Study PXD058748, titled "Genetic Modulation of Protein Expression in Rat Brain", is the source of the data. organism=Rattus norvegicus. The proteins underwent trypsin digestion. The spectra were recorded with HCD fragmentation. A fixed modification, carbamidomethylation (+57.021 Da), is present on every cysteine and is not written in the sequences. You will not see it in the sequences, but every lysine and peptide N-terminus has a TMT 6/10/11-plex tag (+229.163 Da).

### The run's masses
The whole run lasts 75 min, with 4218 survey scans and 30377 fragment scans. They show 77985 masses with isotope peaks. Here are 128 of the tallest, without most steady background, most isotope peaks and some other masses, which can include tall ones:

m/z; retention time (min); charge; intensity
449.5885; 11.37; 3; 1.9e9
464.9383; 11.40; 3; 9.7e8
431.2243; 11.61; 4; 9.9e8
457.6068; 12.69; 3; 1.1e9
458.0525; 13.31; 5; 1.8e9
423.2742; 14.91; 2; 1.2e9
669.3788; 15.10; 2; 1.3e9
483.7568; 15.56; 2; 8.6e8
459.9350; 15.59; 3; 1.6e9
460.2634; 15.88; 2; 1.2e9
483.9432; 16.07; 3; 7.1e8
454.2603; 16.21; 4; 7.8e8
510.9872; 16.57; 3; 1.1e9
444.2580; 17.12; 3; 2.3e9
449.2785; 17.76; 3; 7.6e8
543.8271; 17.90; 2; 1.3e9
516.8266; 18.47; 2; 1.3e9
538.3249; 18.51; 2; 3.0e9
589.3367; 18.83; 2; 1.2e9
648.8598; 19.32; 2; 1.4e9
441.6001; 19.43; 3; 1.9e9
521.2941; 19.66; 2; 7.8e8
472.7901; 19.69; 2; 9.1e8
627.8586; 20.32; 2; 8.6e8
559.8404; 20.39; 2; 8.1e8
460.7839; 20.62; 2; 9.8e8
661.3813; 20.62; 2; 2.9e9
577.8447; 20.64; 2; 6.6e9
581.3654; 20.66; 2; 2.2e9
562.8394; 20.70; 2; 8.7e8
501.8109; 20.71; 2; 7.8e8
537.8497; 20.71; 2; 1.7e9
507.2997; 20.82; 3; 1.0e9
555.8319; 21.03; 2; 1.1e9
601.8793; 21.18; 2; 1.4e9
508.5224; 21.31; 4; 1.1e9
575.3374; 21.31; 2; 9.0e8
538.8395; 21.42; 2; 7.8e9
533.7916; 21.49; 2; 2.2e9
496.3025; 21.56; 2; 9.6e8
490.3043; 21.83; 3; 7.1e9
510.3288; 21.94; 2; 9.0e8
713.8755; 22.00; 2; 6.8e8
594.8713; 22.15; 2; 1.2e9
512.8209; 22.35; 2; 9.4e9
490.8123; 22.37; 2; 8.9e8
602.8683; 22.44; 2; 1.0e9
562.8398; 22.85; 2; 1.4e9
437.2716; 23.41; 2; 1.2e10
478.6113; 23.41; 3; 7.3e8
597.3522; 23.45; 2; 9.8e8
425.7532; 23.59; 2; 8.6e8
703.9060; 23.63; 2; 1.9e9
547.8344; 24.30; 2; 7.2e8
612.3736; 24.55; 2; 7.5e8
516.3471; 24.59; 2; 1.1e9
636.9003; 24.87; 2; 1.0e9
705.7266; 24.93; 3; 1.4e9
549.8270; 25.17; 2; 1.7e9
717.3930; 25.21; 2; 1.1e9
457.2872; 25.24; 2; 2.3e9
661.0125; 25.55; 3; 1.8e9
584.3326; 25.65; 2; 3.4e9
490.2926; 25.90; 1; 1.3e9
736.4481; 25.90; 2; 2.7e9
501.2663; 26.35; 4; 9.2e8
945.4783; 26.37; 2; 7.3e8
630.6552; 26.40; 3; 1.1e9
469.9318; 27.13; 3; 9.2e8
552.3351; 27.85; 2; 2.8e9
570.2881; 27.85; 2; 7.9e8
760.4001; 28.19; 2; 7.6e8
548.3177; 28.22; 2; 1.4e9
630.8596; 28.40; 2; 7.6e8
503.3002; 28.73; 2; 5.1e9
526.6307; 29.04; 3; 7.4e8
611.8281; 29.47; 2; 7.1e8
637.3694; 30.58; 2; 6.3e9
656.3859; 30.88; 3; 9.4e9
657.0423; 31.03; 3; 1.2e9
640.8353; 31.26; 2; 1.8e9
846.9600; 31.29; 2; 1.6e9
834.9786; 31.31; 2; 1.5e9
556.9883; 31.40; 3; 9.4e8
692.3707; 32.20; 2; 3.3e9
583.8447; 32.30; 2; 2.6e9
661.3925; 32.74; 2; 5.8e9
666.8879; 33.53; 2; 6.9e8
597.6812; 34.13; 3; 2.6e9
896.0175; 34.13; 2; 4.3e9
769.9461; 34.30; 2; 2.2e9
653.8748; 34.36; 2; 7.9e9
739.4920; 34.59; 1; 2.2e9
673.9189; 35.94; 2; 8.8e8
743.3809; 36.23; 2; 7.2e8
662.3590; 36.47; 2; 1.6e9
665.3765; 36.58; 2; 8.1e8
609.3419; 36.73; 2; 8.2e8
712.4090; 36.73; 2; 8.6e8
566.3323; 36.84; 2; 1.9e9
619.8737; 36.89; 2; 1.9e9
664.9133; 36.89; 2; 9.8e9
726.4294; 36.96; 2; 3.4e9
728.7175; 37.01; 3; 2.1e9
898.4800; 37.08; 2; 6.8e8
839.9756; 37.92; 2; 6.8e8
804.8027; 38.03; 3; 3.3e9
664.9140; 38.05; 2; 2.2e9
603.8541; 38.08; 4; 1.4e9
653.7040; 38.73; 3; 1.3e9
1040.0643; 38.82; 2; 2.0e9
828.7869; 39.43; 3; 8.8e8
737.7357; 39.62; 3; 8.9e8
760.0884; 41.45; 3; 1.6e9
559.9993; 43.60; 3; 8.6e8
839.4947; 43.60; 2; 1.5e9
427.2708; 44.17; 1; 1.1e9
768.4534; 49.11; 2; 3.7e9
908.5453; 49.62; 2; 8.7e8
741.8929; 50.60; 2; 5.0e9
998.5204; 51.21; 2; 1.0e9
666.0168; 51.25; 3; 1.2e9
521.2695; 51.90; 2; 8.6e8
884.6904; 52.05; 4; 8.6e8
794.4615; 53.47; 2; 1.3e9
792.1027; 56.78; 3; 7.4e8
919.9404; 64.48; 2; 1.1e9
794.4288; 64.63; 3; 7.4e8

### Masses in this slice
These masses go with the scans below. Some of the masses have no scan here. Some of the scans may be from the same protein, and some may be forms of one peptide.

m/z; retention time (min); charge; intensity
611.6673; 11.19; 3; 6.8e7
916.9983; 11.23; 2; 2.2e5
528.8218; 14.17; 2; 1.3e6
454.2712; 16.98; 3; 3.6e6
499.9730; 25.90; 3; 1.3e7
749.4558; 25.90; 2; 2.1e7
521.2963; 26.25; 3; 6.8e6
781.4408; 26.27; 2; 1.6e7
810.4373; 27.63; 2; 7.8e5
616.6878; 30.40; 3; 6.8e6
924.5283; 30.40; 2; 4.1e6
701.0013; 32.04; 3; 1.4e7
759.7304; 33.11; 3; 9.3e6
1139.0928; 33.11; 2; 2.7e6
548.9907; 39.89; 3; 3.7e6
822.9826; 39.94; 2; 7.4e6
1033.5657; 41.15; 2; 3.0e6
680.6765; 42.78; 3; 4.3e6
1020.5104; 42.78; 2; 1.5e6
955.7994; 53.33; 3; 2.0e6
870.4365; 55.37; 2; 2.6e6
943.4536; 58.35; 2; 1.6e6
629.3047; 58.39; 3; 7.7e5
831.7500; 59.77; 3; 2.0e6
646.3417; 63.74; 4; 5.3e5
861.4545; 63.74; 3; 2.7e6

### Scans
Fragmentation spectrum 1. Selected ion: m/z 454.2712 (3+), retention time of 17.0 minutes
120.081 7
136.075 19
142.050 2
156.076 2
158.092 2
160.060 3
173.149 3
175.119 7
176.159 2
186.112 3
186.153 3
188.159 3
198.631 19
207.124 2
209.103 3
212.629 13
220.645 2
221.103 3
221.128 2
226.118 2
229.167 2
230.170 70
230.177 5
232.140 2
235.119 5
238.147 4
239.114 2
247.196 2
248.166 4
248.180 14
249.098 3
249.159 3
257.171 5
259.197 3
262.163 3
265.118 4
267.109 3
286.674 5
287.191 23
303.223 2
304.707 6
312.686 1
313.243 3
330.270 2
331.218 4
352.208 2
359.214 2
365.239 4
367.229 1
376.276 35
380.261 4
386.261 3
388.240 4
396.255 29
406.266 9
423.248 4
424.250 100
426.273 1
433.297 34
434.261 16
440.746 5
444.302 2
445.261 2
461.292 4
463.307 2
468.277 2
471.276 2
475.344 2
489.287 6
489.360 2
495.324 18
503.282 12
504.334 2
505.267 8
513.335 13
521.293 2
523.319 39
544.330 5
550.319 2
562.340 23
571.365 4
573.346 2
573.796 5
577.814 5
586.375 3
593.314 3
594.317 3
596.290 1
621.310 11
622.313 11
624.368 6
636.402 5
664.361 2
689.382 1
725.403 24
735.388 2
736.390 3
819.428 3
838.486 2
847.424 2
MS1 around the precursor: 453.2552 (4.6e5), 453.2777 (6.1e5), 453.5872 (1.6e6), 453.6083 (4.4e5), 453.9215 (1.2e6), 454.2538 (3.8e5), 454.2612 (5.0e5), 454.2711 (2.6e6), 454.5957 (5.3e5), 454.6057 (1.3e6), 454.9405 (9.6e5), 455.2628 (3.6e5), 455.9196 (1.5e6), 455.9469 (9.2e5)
Best candidate: GHVIYEGK (99%)
Assignments: 136.075 is imm Y | 212.629 is b2^2+ | 230.170 is cleaved tag | 259.197 is a1 | 262.163 is b3^2+ | 287.191 is b1 | 376.276 is y1 | 396.255 is a2 | 424.250 is b2 | 433.297 is y2 | 495.324 is a3 | 505.267 is internal-VIYE | 523.319 is b3 | 544.330 is y3-H2O | 562.340 is y3 | 636.402 is b4 | 725.403 is y4 | 838.486 is y5

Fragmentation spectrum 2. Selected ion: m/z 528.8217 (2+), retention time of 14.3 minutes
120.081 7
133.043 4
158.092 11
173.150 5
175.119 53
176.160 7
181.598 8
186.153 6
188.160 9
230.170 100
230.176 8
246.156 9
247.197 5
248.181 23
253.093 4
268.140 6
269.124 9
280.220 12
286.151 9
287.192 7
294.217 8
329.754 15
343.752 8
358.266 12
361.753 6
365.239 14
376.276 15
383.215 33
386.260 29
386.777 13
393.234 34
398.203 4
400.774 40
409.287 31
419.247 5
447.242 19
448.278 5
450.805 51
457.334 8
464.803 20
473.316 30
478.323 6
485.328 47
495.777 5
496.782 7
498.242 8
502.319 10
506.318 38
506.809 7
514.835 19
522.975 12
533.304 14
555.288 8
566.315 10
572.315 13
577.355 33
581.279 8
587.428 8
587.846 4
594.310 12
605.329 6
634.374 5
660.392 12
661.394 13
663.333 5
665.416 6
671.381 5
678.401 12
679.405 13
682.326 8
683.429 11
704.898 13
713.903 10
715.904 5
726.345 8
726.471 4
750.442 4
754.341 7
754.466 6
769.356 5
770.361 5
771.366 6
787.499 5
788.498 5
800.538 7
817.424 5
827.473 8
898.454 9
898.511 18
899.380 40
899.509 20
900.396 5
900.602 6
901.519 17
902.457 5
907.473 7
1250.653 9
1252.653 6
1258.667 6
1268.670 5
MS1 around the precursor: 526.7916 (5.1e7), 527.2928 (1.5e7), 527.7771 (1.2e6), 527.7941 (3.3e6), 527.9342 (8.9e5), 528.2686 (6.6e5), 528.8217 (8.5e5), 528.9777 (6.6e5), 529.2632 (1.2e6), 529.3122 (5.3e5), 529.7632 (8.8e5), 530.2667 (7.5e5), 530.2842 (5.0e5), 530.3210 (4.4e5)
Best candidate: GVVPTAQR (99%)
Assignments: 158.092 is y1-NH3 | 175.119 is y1 | 230.170 is cleaved tag | 286.151 is y2-NH3 | 287.192 is b1 | 358.266 is a2 | 386.260 is b2 | 457.334 is a3 | 485.328 is b3 | 555.288 is y5-NH3 | 572.315 is y5 | 665.416 is b5-H2O | 671.381 is y6 | 683.429 is b5 | 726.471 is a6 | 754.466 is b6
Likely also present: YLATASTM(+15.99)DHAR [z=3] - 246.156 is y2 | 383.215 is y3 | 498.242 is y4 | 506.318 is b2 | 577.355 is b3 | 678.401 is b4

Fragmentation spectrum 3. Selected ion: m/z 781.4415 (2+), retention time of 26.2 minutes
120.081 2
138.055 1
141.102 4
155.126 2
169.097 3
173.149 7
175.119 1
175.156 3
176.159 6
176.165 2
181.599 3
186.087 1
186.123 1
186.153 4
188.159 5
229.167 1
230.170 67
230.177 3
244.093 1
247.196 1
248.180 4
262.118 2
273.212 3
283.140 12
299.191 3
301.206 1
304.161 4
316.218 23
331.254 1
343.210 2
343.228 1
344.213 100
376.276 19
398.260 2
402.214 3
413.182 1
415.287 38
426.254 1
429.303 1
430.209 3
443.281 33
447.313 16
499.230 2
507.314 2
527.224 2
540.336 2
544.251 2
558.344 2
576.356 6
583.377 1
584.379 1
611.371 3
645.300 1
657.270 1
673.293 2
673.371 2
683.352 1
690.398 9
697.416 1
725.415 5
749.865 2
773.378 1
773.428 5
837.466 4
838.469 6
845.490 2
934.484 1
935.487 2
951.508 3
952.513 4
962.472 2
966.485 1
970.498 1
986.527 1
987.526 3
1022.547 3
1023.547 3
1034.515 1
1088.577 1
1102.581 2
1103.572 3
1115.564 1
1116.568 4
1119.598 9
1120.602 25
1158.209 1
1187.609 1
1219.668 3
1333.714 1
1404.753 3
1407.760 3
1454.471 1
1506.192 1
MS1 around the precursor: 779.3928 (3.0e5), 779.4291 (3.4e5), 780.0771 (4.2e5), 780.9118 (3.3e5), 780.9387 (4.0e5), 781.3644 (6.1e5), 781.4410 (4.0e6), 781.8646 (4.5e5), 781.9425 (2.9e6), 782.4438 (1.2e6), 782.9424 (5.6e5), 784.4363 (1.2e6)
Best candidate: NVPANFNEAK (99%)
Assignments: 120.081 is imm F | 141.102 is internal-PA-CO | 169.097 is internal-PA | 186.087 is internal-AN | 230.170 is cleaved tag | 244.093 is internal-NE | 262.118 is internal-NF | 283.140 is internal-PAN | 316.218 is a1 | 344.213 is b1 | 376.276 is y1 | 415.287 is a2 | 426.254 is b2-NH3 | 429.303 is y2-H2O | 430.209 is internal-PANF | 443.281 is b2 | 447.313 is y2 | 540.336 is b3 | 544.251 is internal-PANFN | 558.344 is y3-H2O | 576.356 is y3 | 583.377 is a4 | 611.371 is b4 | 673.293 is internal-PANFNE | 673.371 is y4-NH3 | 690.398 is y4 | 697.416 is a5 | 725.415 is b5 | 837.466 is y5 | 934.484 is y6-NH3 | 951.508 is y6 | 986.527 is b7 | 1022.547 is y7 | 1023.547 is y7 M+1 | 1102.581 is y8-NH3 | 1115.564 is b8 | 1119.598 is y8

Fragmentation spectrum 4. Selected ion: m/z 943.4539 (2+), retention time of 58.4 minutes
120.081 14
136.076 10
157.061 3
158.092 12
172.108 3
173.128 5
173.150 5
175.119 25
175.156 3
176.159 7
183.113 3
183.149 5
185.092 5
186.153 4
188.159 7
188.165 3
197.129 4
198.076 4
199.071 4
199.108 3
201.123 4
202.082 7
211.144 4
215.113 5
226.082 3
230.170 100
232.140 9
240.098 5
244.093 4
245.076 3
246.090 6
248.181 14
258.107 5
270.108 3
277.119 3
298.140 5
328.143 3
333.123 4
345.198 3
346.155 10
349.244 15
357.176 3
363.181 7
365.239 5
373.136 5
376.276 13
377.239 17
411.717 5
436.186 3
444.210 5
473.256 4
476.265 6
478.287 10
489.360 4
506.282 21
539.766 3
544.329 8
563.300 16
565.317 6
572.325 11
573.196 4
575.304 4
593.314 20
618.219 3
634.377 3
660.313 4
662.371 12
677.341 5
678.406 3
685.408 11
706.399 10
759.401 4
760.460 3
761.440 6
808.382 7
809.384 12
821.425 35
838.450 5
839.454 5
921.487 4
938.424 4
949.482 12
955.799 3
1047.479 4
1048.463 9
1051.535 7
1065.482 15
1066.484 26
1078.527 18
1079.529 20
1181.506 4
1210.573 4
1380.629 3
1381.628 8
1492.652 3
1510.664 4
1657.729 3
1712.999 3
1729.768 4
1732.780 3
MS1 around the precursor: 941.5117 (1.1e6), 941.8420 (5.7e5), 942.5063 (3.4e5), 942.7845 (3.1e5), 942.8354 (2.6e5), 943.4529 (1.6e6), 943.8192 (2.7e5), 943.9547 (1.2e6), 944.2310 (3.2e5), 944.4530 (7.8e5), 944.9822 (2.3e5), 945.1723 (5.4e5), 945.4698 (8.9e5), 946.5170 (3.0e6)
Best candidate: FESLDQEMNSLMGR (99%)
Assignments: 120.081 is imm F | 158.092 is y1-NH3 | 175.119 is y1 | 215.113 is y2-NH3 | 230.170 is cleaved tag | 232.140 is y2 | 333.123 is internal-MNS | 346.155 is y3-NH3 | 349.244 is a1 | 357.176 is internal-LDQ | 363.181 is y3 | 373.136 is internal-DQE | 377.239 is b1 | 444.210 is internal-SLDQ | 476.265 is y4 | 478.287 is a2 | 506.282 is b2 | 563.300 is y5 | 565.317 is a3 | 575.304 is b3-H2O | 593.314 is b3 | 660.313 is y6-NH3 | 677.341 is y6 | 678.406 is a4 | 706.399 is b4 | 808.382 is y7 | 821.425 is b5 | 921.487 is a6 | 949.482 is b6 | 1047.479 is y9-H2O | 1048.463 is y9-NH3 | 1065.482 is y9 | 1078.527 is b7 | 1079.529 is b7 M+1 | 1380.629 is y12 | 1492.652 is y13-NH3

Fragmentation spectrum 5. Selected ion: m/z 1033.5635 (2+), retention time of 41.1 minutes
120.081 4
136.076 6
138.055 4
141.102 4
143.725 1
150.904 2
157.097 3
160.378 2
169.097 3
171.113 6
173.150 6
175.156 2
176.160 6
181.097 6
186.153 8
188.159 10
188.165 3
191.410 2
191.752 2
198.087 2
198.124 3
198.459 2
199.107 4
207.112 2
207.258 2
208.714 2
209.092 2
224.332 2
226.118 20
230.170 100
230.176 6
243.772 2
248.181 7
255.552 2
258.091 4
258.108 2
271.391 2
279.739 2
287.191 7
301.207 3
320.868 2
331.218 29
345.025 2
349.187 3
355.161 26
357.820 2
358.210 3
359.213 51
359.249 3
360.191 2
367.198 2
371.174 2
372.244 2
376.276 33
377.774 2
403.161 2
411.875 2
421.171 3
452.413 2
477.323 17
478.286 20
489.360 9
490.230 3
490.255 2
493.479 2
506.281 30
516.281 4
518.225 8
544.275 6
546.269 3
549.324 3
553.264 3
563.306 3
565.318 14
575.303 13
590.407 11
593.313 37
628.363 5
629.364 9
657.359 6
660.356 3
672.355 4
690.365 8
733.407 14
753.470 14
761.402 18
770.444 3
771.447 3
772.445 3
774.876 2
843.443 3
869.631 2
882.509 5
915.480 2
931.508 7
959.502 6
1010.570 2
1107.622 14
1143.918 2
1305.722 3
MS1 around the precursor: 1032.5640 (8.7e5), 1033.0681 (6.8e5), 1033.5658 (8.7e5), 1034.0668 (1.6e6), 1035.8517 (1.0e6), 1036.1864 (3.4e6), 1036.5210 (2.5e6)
Best candidate: EFSPAPTPQEYLTK (99%)
Assignments: 120.081 is imm F | 136.076 is imm Y | 141.102 is internal-PA-CO | 169.097 is internal-PA | 171.113 is internal-PT-CO | 181.097 is internal-PT-H2O | 198.124 is internal-PQ-CO | 199.107 is internal-PT | 226.118 is internal-PQ | 230.170 is cleaved tag | 258.108 is internal-QE | 331.218 is a1 | 355.161 is internal-PQE | 359.213 is b1 | 359.249 is y1-NH3 | 367.198 is internal-PAPT | 376.276 is y1 | 403.161 is internal-QEY-H2O | 421.171 is internal-QEY | 477.323 is y2 | 478.286 is a2 | 506.281 is b2 | 518.225 is internal-PQEY | 553.264 is internal-PTPQE | 565.318 is a3 | 575.303 is b3-H2O | 590.407 is y3 | 593.313 is b3 | 672.355 is b4-H2O | 690.365 is b4 | 733.407 is a5 | 753.470 is y4 | 761.402 is b5 | 882.509 is y5 | 931.508 is a7 | 959.502 is b7 | 1010.570 is y6 | 1107.622 is y7 | 1305.722 is y9

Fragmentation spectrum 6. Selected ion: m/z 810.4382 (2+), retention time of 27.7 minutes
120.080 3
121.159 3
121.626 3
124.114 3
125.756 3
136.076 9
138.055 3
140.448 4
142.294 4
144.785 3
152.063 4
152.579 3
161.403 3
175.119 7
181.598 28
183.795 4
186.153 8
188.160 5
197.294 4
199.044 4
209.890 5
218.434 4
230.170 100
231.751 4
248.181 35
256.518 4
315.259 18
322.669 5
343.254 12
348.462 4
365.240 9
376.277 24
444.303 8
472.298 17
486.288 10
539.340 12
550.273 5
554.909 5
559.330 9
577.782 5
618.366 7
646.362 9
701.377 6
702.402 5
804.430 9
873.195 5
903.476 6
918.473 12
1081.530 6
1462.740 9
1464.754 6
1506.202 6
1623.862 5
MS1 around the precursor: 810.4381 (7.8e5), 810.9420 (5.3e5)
Best candidate: IESSASNYYK (99%)
Assignments: 136.076 is imm Y | 230.170 is cleaved tag | 315.259 is a1 | 343.254 is b1 | 376.277 is y1 | 444.303 is a2 | 472.298 is b2 | 539.340 is y2 | 559.330 is b3 | 618.366 is a4 | 646.362 is b4 | 702.402 is y3 | 804.430 is b6 | 903.476 is y5 | 918.473 is b7 | 1081.530 is b8

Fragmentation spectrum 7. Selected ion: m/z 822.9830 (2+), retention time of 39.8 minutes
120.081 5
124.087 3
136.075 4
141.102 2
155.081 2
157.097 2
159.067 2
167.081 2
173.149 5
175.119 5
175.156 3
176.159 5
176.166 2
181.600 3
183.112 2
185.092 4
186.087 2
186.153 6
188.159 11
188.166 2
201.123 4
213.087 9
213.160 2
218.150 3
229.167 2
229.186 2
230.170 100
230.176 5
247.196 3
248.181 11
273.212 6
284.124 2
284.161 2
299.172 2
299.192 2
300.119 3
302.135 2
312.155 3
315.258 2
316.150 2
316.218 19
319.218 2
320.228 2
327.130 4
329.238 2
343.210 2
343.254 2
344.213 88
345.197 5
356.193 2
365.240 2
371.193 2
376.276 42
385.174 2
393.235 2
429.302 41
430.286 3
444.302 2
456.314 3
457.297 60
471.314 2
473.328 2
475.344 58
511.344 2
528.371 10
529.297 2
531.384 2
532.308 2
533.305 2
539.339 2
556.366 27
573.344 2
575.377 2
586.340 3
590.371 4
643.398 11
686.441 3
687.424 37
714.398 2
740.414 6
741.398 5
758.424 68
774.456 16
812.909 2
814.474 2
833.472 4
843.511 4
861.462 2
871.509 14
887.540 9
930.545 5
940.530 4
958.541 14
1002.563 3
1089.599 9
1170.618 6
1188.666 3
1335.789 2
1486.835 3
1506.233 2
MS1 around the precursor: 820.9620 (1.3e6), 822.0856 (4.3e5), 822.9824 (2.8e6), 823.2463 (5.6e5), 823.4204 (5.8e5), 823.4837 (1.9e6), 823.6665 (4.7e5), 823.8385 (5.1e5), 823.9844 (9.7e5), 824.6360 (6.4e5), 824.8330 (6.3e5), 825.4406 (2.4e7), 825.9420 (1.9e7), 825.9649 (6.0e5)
Best candidate: NLVSDLSPDVK (99%)
Assignments: 157.097 is internal-SP-CO | 167.081 is internal-SP-H2O | 183.112 is internal-LS-H2O | 185.092 is internal-SP | 201.123 is internal-LS | 213.087 is internal-PD | 213.160 is internal-LV | 230.170 is cleaved tag | 284.124 is internal-VSD-H2O | 300.119 is internal-SPD | 302.135 is internal-VSD | 312.155 is internal-PDV | 316.150 is internal-SDL | 316.218 is a1 | 344.213 is b1 | 376.276 is y1 | 429.302 is a2 | 457.297 is b2 | 475.344 is y2 | 528.371 is a3 | 539.339 is b3-NH3 | 556.366 is b3 | 573.344 is y3-NH3 | 590.371 is y3 | 643.398 is b4 | 687.424 is y4 | 740.414 is b5-H2O | 741.398 is b5-NH3 | 758.424 is b5 | 774.456 is y5 | 814.474 is prec-NH3^2+ | 843.511 is a6 | 871.509 is b6 | 887.540 is y6 | 930.545 is a7 | 940.530 is b7-H2O | 958.541 is b7 | 1002.563 is y7 | 1089.599 is y8 | 1170.618 is b9 | 1188.666 is y9

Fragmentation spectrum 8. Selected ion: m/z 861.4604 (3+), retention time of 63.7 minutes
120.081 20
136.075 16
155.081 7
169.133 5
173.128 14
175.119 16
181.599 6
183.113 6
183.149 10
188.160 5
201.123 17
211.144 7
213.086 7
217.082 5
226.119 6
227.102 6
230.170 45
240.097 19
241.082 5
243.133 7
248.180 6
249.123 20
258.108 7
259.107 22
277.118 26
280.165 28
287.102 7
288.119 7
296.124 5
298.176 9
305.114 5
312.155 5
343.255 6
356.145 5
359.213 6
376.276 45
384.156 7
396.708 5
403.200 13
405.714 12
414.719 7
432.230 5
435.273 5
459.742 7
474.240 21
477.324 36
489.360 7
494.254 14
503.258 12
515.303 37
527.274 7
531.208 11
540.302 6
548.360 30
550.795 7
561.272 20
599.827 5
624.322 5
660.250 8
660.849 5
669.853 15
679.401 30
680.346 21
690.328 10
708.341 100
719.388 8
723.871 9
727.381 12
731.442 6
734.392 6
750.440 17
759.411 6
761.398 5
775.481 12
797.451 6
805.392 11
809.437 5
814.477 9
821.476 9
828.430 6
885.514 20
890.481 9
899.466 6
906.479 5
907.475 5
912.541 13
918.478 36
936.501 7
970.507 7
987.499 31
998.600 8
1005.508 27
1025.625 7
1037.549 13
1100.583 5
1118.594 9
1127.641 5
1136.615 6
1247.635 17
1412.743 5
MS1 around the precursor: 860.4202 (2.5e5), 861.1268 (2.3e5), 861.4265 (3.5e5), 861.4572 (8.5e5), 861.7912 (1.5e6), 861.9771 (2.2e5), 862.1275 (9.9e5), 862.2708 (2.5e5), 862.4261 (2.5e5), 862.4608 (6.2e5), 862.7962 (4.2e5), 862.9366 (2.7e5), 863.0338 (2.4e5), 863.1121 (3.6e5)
Best candidate: LGDPDTAATVEEEIHQVLFLR (90%)
Assignments: 120.081 is imm F | 175.119 is y1 | 230.170 is cleaved tag | 343.255 is b1 | 435.273 is y3 | 515.303 is b3 | 548.360 is y4 | 727.381 is b5 | 775.481 is y6 | 828.430 is b6 | 899.466 is b7 | 912.541 is y7 | 970.507 is b8 | 1025.625 is y8 | 1412.743 is y11

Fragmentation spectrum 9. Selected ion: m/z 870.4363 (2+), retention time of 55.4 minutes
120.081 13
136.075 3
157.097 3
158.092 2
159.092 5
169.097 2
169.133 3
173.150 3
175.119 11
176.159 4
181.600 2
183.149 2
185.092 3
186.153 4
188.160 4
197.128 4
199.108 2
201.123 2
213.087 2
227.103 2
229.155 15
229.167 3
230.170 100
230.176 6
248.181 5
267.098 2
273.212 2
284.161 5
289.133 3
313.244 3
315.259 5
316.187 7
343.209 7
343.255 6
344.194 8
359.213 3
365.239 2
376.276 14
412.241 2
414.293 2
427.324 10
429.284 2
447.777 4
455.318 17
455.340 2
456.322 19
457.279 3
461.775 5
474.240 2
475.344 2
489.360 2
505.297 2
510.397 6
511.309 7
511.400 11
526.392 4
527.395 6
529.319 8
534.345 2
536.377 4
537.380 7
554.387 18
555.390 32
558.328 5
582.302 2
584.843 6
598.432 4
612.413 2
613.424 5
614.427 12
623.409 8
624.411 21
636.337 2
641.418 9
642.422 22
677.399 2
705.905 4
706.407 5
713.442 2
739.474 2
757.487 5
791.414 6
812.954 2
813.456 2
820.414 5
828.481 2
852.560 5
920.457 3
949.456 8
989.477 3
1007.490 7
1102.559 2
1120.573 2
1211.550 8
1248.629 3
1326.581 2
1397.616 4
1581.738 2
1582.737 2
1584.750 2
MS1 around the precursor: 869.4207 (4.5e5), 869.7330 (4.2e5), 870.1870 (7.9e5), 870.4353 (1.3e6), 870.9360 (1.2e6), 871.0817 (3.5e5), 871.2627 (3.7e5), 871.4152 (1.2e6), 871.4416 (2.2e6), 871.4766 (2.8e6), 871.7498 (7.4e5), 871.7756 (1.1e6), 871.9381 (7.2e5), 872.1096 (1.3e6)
Best candidate: LADFDESIQWMR (99%)
Assignments: 120.081 is imm F | 158.092 is y1-NH3 | 159.092 is imm W | 175.119 is y1 | 230.170 is cleaved tag | 289.133 is y2-NH3 | 315.259 is a1 | 343.255 is b1 | 414.293 is b2 | 511.309 is b3-H2O | 529.319 is b3 | 791.414 is b5 | 820.414 is y6 | 920.457 is b6 | 949.456 is y7 | 989.477 is b7-H2O | 1007.490 is b7 | 1102.559 is b8-H2O | 1120.573 is b8 | 1211.550 is y9 | 1248.629 is b9 | 1326.581 is y10 | 1397.616 is y11

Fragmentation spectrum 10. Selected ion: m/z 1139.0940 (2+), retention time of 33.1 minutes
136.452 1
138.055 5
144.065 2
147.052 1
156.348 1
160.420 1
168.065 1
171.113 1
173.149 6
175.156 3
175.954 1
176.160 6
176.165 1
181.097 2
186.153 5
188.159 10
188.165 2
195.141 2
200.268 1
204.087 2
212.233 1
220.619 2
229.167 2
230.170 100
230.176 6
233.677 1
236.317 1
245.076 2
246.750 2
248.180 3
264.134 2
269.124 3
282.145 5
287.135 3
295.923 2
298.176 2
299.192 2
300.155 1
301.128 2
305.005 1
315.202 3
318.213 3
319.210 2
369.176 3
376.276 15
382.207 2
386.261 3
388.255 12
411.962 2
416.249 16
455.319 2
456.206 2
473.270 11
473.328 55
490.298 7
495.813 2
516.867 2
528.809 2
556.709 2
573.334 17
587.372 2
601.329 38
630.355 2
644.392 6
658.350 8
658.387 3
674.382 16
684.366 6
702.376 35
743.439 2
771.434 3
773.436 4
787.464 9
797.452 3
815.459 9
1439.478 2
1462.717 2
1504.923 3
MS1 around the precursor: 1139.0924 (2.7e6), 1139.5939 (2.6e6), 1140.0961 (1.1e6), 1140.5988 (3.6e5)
Best candidate: WGQTLPTTSSTDEGNPK (99%)
Assignments: 230.170 is cleaved tag | 245.076 is internal-DE | 269.124 is internal-GNP | 282.145 is internal-PTT-H2O | 287.135 is internal-GQT | 300.155 is internal-PTT | 376.276 is y1 | 388.255 is a1 | 416.249 is b1 | 455.319 is y2-H2O | 473.270 is b2 | 473.328 is y2 | 573.334 is a3 | 587.372 is y3 | 601.329 is b3 | 644.392 is y4 | 674.382 is a4 | 684.366 is b4-H2O | 702.376 is b4 | 773.436 is y5 | 787.464 is a5 | 797.452 is b5-H2O | 815.459 is b5 | 1462.717 is y12

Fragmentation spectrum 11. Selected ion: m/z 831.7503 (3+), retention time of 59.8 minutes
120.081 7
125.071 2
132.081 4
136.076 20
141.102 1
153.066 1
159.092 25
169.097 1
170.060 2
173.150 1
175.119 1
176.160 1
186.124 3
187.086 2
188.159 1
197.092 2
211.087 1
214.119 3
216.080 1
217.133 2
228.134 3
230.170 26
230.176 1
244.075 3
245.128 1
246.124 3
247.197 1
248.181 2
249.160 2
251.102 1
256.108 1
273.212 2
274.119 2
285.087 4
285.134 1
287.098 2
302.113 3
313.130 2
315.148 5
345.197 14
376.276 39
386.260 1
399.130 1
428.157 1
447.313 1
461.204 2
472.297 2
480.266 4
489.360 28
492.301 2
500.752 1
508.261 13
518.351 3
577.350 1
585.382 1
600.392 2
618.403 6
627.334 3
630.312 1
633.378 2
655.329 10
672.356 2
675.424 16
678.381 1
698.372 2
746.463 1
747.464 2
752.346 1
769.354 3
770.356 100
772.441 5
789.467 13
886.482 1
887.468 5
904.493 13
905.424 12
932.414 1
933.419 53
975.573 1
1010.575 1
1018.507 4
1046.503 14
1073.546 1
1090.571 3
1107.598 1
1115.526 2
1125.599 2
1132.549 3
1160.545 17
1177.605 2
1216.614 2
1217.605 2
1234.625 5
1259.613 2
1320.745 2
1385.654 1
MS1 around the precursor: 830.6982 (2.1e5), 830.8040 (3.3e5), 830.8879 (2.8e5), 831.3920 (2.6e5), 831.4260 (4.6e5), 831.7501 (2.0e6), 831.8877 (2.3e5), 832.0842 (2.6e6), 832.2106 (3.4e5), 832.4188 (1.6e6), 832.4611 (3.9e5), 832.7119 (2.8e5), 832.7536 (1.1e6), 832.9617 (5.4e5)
Best candidate: DYFDYINVGSWDNGELK (99%)
Assignments: 120.081 is imm F | 136.076 is imm Y | 159.092 is imm W | 186.124 is internal-NV-CO | 214.119 is internal-NV | 228.134 is internal-IN | 230.170 is cleaved tag | 246.124 is internal-SW-CO | 256.108 is internal-SW-H2O | 274.119 is internal-SW | 287.098 is internal-DNG | 302.113 is internal-WD | 345.197 is b1 | 376.276 is y1 | 480.266 is a2 | 489.360 is y2 | 508.261 is b2 | 600.392 is y3-H2O | 618.403 is y3 | 627.334 is a3 | 655.329 is b3 | 675.424 is y4 | 752.346 is b4-H2O | 770.356 is b4 | 772.441 is y5-NH3 | 789.467 is y5 | 886.482 is y6-H2O | 887.468 is y6-NH3 | 904.493 is y6 | 905.424 is a5 | 933.419 is b5 | 1018.507 is a6 | 1046.503 is b6 | 1073.546 is y7-NH3 | 1090.571 is y7 | 1132.549 is a7 | 1160.545 is b7 | 1177.605 is y8 | 1216.614 is y9-H2O | 1217.605 is y9-NH3 | 1234.625 is y9 | 1259.613 is b8 | 1385.654 is b10-H2O

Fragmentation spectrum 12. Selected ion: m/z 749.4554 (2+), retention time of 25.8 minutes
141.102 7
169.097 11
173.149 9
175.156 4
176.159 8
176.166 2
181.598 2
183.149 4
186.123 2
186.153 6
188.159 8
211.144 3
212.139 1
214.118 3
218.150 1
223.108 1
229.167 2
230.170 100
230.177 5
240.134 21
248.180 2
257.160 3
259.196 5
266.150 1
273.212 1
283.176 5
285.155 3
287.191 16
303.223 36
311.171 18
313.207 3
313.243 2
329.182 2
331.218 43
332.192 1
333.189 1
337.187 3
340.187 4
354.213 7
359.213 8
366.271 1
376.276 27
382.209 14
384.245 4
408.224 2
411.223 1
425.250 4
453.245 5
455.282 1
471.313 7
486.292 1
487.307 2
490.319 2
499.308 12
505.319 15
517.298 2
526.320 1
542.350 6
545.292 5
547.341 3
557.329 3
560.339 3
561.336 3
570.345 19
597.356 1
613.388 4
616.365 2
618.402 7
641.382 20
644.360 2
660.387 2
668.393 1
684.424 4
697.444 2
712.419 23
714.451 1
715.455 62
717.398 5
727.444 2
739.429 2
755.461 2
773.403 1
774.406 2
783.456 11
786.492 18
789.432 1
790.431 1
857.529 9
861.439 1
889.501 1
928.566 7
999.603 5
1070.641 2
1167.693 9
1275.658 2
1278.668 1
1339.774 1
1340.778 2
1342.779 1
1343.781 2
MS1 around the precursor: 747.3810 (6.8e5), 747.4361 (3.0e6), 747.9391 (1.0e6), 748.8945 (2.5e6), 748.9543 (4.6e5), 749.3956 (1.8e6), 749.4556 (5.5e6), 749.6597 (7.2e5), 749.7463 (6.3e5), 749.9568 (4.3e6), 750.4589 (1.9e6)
Best candidate: TPAAAAAPLEK (99%)
Assignments: 141.102 is internal-PA-CO | 169.097 is internal-PA | 183.149 is internal-PL-CO | 211.144 is internal-PL | 214.118 is internal-AAA | 230.170 is cleaved tag | 240.134 is internal-PAA | 285.155 is internal-AAAA | 303.223 is a1 | 311.171 is internal-PAAA | 331.218 is b1 | 340.187 is internal-PLE | 376.276 is y1 | 382.209 is internal-PAAAA | 411.223 is internal-APLE | 453.245 is internal-PAAAAA | 471.313 is a3 | 487.307 is y2-H2O | 499.308 is b3 | 505.319 is y2 | 542.350 is a4 | 570.345 is b4 | 613.388 is a5 | 618.402 is y3 | 641.382 is b5 | 684.424 is a6 | 697.444 is y4-H2O | 712.419 is b6 | 715.455 is y4 | 755.461 is a7 | 783.456 is b7 | 786.492 is y5 | 857.529 is y6 | 928.566 is y7 | 999.603 is y8 | 1070.641 is y9 | 1167.693 is y10

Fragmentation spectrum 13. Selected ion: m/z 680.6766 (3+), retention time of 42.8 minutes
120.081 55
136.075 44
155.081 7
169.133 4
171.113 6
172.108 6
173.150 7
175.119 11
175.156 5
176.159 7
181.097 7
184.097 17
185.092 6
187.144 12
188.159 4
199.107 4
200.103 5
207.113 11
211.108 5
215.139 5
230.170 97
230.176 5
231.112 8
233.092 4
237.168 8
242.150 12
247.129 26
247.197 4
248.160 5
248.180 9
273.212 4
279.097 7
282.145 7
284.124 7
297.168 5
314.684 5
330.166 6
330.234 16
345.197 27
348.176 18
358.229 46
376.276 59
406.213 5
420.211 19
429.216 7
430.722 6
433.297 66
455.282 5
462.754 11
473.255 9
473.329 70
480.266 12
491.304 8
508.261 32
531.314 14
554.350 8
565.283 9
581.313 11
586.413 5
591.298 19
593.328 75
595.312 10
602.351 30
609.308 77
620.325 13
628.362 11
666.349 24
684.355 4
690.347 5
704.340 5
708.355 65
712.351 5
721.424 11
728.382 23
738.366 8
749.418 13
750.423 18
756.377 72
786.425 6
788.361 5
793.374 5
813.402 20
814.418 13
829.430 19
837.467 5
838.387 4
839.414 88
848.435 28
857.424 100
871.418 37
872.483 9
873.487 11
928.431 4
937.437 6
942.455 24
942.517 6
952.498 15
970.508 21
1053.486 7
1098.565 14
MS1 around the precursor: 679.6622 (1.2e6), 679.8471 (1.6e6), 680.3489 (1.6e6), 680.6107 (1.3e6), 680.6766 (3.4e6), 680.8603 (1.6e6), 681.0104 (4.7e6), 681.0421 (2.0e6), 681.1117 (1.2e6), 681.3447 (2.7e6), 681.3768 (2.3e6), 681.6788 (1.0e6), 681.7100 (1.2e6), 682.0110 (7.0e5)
Best candidate: DYTFTIQAYDCGK (99%)
Assignments: 120.081 is imm F | 136.075 is imm Y | 172.108 is internal-QA-CO | 187.144 is internal-TI-CO | 200.103 is internal-QA | 215.139 is internal-TI | 230.170 is cleaved tag | 242.150 is internal-IQ | 279.097 is internal-YD | 297.168 is y3^2+ | 345.197 is b1 | 376.276 is y1 | 433.297 is y2 | 480.266 is a2 | 508.261 is b2 | 581.313 is a3 | 591.298 is b3-H2O | 593.328 is y3 | 609.308 is b3 | 690.347 is y4-H2O | 708.355 is y4 | 728.382 is a4 | 738.366 is b4-H2O | 756.377 is b4 | 829.430 is a5 | 839.414 is b5-H2O | 857.424 is b5 | 871.418 is y5 | 942.455 is y6 | 942.517 is a6 | 952.498 is b6-H2O | 970.508 is b6 | 1053.486 is y7-NH3 | 1098.565 is b7

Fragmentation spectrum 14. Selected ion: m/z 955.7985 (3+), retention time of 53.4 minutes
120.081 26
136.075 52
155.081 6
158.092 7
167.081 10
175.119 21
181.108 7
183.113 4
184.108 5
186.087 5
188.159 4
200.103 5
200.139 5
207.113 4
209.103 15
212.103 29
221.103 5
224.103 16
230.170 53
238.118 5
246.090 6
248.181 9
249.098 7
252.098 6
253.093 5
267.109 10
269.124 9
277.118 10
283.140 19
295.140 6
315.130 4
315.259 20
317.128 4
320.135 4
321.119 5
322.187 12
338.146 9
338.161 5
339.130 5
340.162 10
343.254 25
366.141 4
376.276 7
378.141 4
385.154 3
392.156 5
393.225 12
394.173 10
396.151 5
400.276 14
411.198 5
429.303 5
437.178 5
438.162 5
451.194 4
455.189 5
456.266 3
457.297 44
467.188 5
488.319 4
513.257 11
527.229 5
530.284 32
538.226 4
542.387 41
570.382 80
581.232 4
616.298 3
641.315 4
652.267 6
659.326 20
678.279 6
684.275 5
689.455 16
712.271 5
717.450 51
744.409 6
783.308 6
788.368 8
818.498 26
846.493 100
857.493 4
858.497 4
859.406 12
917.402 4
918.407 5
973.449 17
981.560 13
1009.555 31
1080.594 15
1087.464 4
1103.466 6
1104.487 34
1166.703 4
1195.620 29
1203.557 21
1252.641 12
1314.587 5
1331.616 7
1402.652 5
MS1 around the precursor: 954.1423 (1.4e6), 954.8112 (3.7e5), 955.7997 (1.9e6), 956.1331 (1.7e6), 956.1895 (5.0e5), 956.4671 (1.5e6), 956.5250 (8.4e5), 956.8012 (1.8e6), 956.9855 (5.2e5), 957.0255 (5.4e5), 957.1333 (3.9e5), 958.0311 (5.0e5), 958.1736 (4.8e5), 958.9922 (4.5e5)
Best candidate: IGGIFEYADGPNAQVMNAEEHAFR (99%)
Assignments: 120.081 is imm F | 136.075 is imm Y | 155.081 is internal-GP | 158.092 is y1-NH3 | 175.119 is y1 | 181.108 is internal-HA-CO | 184.108 is internal-PN-CO | 186.087 is internal-NA | 200.103 is internal-AQ | 209.103 is internal-HA | 212.103 is internal-PN | 230.170 is cleaved tag | 246.090 is internal-MN | 249.098 is internal-EH-H2O | 267.109 is internal-EH | 269.124 is internal-GPN | 277.118 is internal-FE | 283.140 is internal-PNA | 315.130 is internal-NAE | 315.259 is a1 | 317.128 is internal-MNA | 320.135 is internal-EHA-H2O | 322.187 is y2 | 338.146 is internal-EHA | 340.162 is internal-GPNA | 343.254 is b1 | 378.141 is internal-EEH-H2O | 393.225 is y3 | 396.151 is internal-EEH | 400.276 is b2 | 411.198 is internal-PNAQ | 429.303 is a3 | 457.297 is b3 | 467.188 is internal-AEEH | 513.257 is y4-NH3 | 530.284 is y4 | 542.387 is a4 | 570.382 is b4 | 641.315 is y5-H2O | 659.326 is y5 | 689.455 is a5 | 717.450 is b5 | 788.368 is y6 | 818.498 is a6 | 846.493 is b6 | 859.406 is y7 | 973.449 is y8 | 981.560 is a7 | 1009.555 is b7 | 1080.594 is b8 | 1087.464 is y9-NH3 | 1104.487 is y9 | 1195.620 is b9 | 1203.557 is y10 | 1252.641 is b10 | 1314.587 is y11-NH3 | 1331.616 is y11 | 1402.652 is y12

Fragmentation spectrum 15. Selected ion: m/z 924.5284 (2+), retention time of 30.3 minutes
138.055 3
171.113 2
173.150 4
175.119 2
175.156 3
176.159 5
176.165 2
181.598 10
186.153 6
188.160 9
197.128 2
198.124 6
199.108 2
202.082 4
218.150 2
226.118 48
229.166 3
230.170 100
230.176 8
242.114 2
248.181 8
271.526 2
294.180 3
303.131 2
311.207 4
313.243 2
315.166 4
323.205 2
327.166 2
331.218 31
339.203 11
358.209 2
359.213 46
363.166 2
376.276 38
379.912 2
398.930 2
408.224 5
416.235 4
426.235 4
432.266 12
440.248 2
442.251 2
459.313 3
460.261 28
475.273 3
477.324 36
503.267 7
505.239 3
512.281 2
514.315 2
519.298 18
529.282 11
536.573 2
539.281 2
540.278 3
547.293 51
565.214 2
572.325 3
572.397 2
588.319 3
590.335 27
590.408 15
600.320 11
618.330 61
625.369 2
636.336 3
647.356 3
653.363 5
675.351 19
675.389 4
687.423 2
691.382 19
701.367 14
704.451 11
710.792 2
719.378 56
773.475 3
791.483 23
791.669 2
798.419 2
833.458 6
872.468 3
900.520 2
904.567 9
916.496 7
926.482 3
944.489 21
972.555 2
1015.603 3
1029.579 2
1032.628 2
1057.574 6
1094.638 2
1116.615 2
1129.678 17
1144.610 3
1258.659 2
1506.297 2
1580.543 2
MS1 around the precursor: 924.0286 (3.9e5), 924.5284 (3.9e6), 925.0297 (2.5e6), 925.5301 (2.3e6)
Best candidate: ETSATPQISNLTK (99%)
Assignments: 171.113 is internal-TP-CO | 198.124 is internal-PQ-CO | 199.108 is internal-TP | 202.082 is internal-SN | 226.118 is internal-PQ | 230.170 is cleaved tag | 315.166 is internal-ISN | 327.166 is internal-TPQ | 331.218 is a1 | 339.203 is internal-PQI | 359.213 is b1 | 376.276 is y1 | 426.235 is internal-PQIS | 432.266 is a2 | 440.248 is internal-TPQI | 442.251 is b2-H2O | 459.313 is y2-H2O | 460.261 is b2 | 477.324 is y2 | 519.298 is a3 | 529.282 is b3-H2O | 540.278 is internal-PQISN | 547.293 is b3 | 572.397 is y3-H2O | 590.335 is a4 | 590.408 is y3 | 600.320 is b4-H2O | 618.330 is b4 | 653.363 is internal-PQISNL | 687.423 is y4-NH3 | 691.382 is a5 | 701.367 is b5-H2O | 704.451 is y4 | 719.378 is b5 | 773.475 is y5-H2O | 791.483 is y5 | 798.419 is b6-H2O | 904.567 is y6 | 916.496 is a7 | 926.482 is b7-H2O | 944.489 is b7 | 1015.603 is y7-NH3 | 1029.579 is a8 | 1032.628 is y7 | 1057.574 is b8 | 1116.615 is a9 | 1129.678 is y8 | 1144.610 is b9 | 1258.659 is b10

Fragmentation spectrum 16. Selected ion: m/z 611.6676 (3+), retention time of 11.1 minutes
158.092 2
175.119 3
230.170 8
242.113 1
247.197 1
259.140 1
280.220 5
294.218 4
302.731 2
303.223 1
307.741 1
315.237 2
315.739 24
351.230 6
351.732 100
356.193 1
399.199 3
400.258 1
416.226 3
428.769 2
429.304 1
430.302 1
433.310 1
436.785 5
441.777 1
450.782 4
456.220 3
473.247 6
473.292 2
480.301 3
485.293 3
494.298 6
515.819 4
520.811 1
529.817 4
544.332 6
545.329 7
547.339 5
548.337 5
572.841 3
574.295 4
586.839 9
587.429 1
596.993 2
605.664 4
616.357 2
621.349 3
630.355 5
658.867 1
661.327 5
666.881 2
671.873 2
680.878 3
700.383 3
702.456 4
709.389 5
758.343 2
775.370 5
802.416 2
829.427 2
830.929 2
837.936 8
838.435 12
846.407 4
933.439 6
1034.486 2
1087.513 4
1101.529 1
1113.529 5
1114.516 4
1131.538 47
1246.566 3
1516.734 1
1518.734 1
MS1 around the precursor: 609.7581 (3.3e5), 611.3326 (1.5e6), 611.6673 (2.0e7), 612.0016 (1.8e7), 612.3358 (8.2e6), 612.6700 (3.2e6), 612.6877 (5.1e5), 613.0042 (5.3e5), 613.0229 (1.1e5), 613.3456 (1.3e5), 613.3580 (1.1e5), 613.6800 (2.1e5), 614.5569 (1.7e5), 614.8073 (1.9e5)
Best candidate: KDPTSANSTGPSGR (99%)
Assignments: 158.092 is y1-NH3 | 175.119 is y1 | 230.170 is cleaved tag | 242.113 is internal-GPS | 294.218 is b1^2+ | 351.732 is b2^2+ | 399.199 is y4-NH3 | 400.258 is b3^2+ | 416.226 is y4 | 441.777 is b4-H2O^2+ | 450.782 is b4^2+ | 456.220 is y5-NH3 | 473.247 is y5 | 485.293 is b5-H2O^2+ | 494.298 is b5^2+ | 520.811 is b6-H2O^2+ | 529.817 is b6^2+ | 574.295 is y6 | 586.839 is b7^2+ | 587.429 is b1 | 605.664 is prec-H2O^3+ | 621.349 is b8-H2O^2+ | 630.355 is b8^2+ | 661.327 is y7 | 671.873 is b9-H2O^2+ | 680.878 is b9^2+ | 700.383 is b10-H2O^2+ | 702.456 is b2 | 709.389 is b10^2+ | 758.343 is y8-NH3 | 775.370 is y8 | 846.407 is y9 | 933.439 is y10 | 1034.486 is y11 | 1113.529 is y12-H2O | 1114.516 is y12-NH3 | 1131.538 is y12 | 1246.566 is y13

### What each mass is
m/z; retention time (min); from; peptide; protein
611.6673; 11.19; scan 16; KDPTSANSTGPSGR; Gprin1
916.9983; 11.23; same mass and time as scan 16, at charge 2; KDPTSANSTGPSGR; Gprin1
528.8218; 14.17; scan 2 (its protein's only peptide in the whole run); GVVPTAQR; Slc25a14 (rests on one peptide)
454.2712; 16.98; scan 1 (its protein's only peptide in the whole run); GHVIYEGK; Ncor2 (rests on one peptide)
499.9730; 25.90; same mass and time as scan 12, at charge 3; TPAAAAAPLEK; Clip1
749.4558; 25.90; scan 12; TPAAAAAPLEK; Clip1
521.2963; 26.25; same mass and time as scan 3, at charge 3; NVPANFNEAK; Grm5 (or a close relative)
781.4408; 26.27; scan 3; NVPANFNEAK; Grm5 (or a close relative)
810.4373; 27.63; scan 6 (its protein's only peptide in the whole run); IESSASNYYK; Pcdhgb8 (rests on one peptide)
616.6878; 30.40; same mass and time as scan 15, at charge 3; ETSATPQISNLTK; Clip1
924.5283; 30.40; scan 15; ETSATPQISNLTK; Clip1
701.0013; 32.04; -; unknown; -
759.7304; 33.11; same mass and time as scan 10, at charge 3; WGQTLPTTSSTDEGNPK; Sptbn4
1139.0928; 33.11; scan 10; WGQTLPTTSSTDEGNPK; Sptbn4
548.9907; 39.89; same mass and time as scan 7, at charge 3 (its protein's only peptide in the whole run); NLVSDLSPDVK; Serpina4 (rests on one peptide)
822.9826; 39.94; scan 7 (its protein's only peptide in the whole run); NLVSDLSPDVK; Serpina4 (rests on one peptide)
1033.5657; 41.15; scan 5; EFSPAPTPQEYLTK; Ttc27
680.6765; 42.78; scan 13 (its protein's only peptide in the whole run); DYTFTIQAYDCGK; Clstn1 (rests on one peptide)
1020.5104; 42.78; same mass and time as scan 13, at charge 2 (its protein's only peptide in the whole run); DYTFTIQAYDCGK; Clstn1 (rests on one peptide)
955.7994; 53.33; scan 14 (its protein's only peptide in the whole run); IGGIFEYADGPNAQVMNAEEHAFR; Grik3 (rests on one peptide)
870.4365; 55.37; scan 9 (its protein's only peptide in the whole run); LADFDESIQWMR; Rnasel (rests on one peptide)
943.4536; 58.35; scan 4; FESLDQEMNSLMGR; Sptbn4
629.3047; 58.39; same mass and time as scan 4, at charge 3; FESLDQEMNSLMGR; Sptbn4
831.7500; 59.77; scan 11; DYFDYINVGSWDNGELK; Grm5
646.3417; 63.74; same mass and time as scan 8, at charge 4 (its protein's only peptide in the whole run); LGDPDTAATVEEEIHQVLFLR; Mpnd (rests on one peptide)
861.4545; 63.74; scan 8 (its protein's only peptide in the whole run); LGDPDTAATVEEEIHQVLFLR; Mpnd (rests on one peptide)

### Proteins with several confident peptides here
- Scans 3 and 11: 2 peptides of Metabotropic glutamate receptor 5 (Grm5, P31424). These scans cover residues 476-492 and 762-771 of its 1203 residues. 1 of the peptides could also come from a close relative.
- Scans 4 and 10: 2 peptides of Spectrin, beta, non-erythrocytic 4 (Sptbn4, A0A0G2K677). These scans cover residues 967-980 and 2580-2596 of its 2609 residues.
- Scans 12 and 15: 2 peptides of CAP-Gly domain-containing linker protein 1 (Clip1, Q9JK25). These scans cover residues 25-35 and 177-189 of its 1320 residues.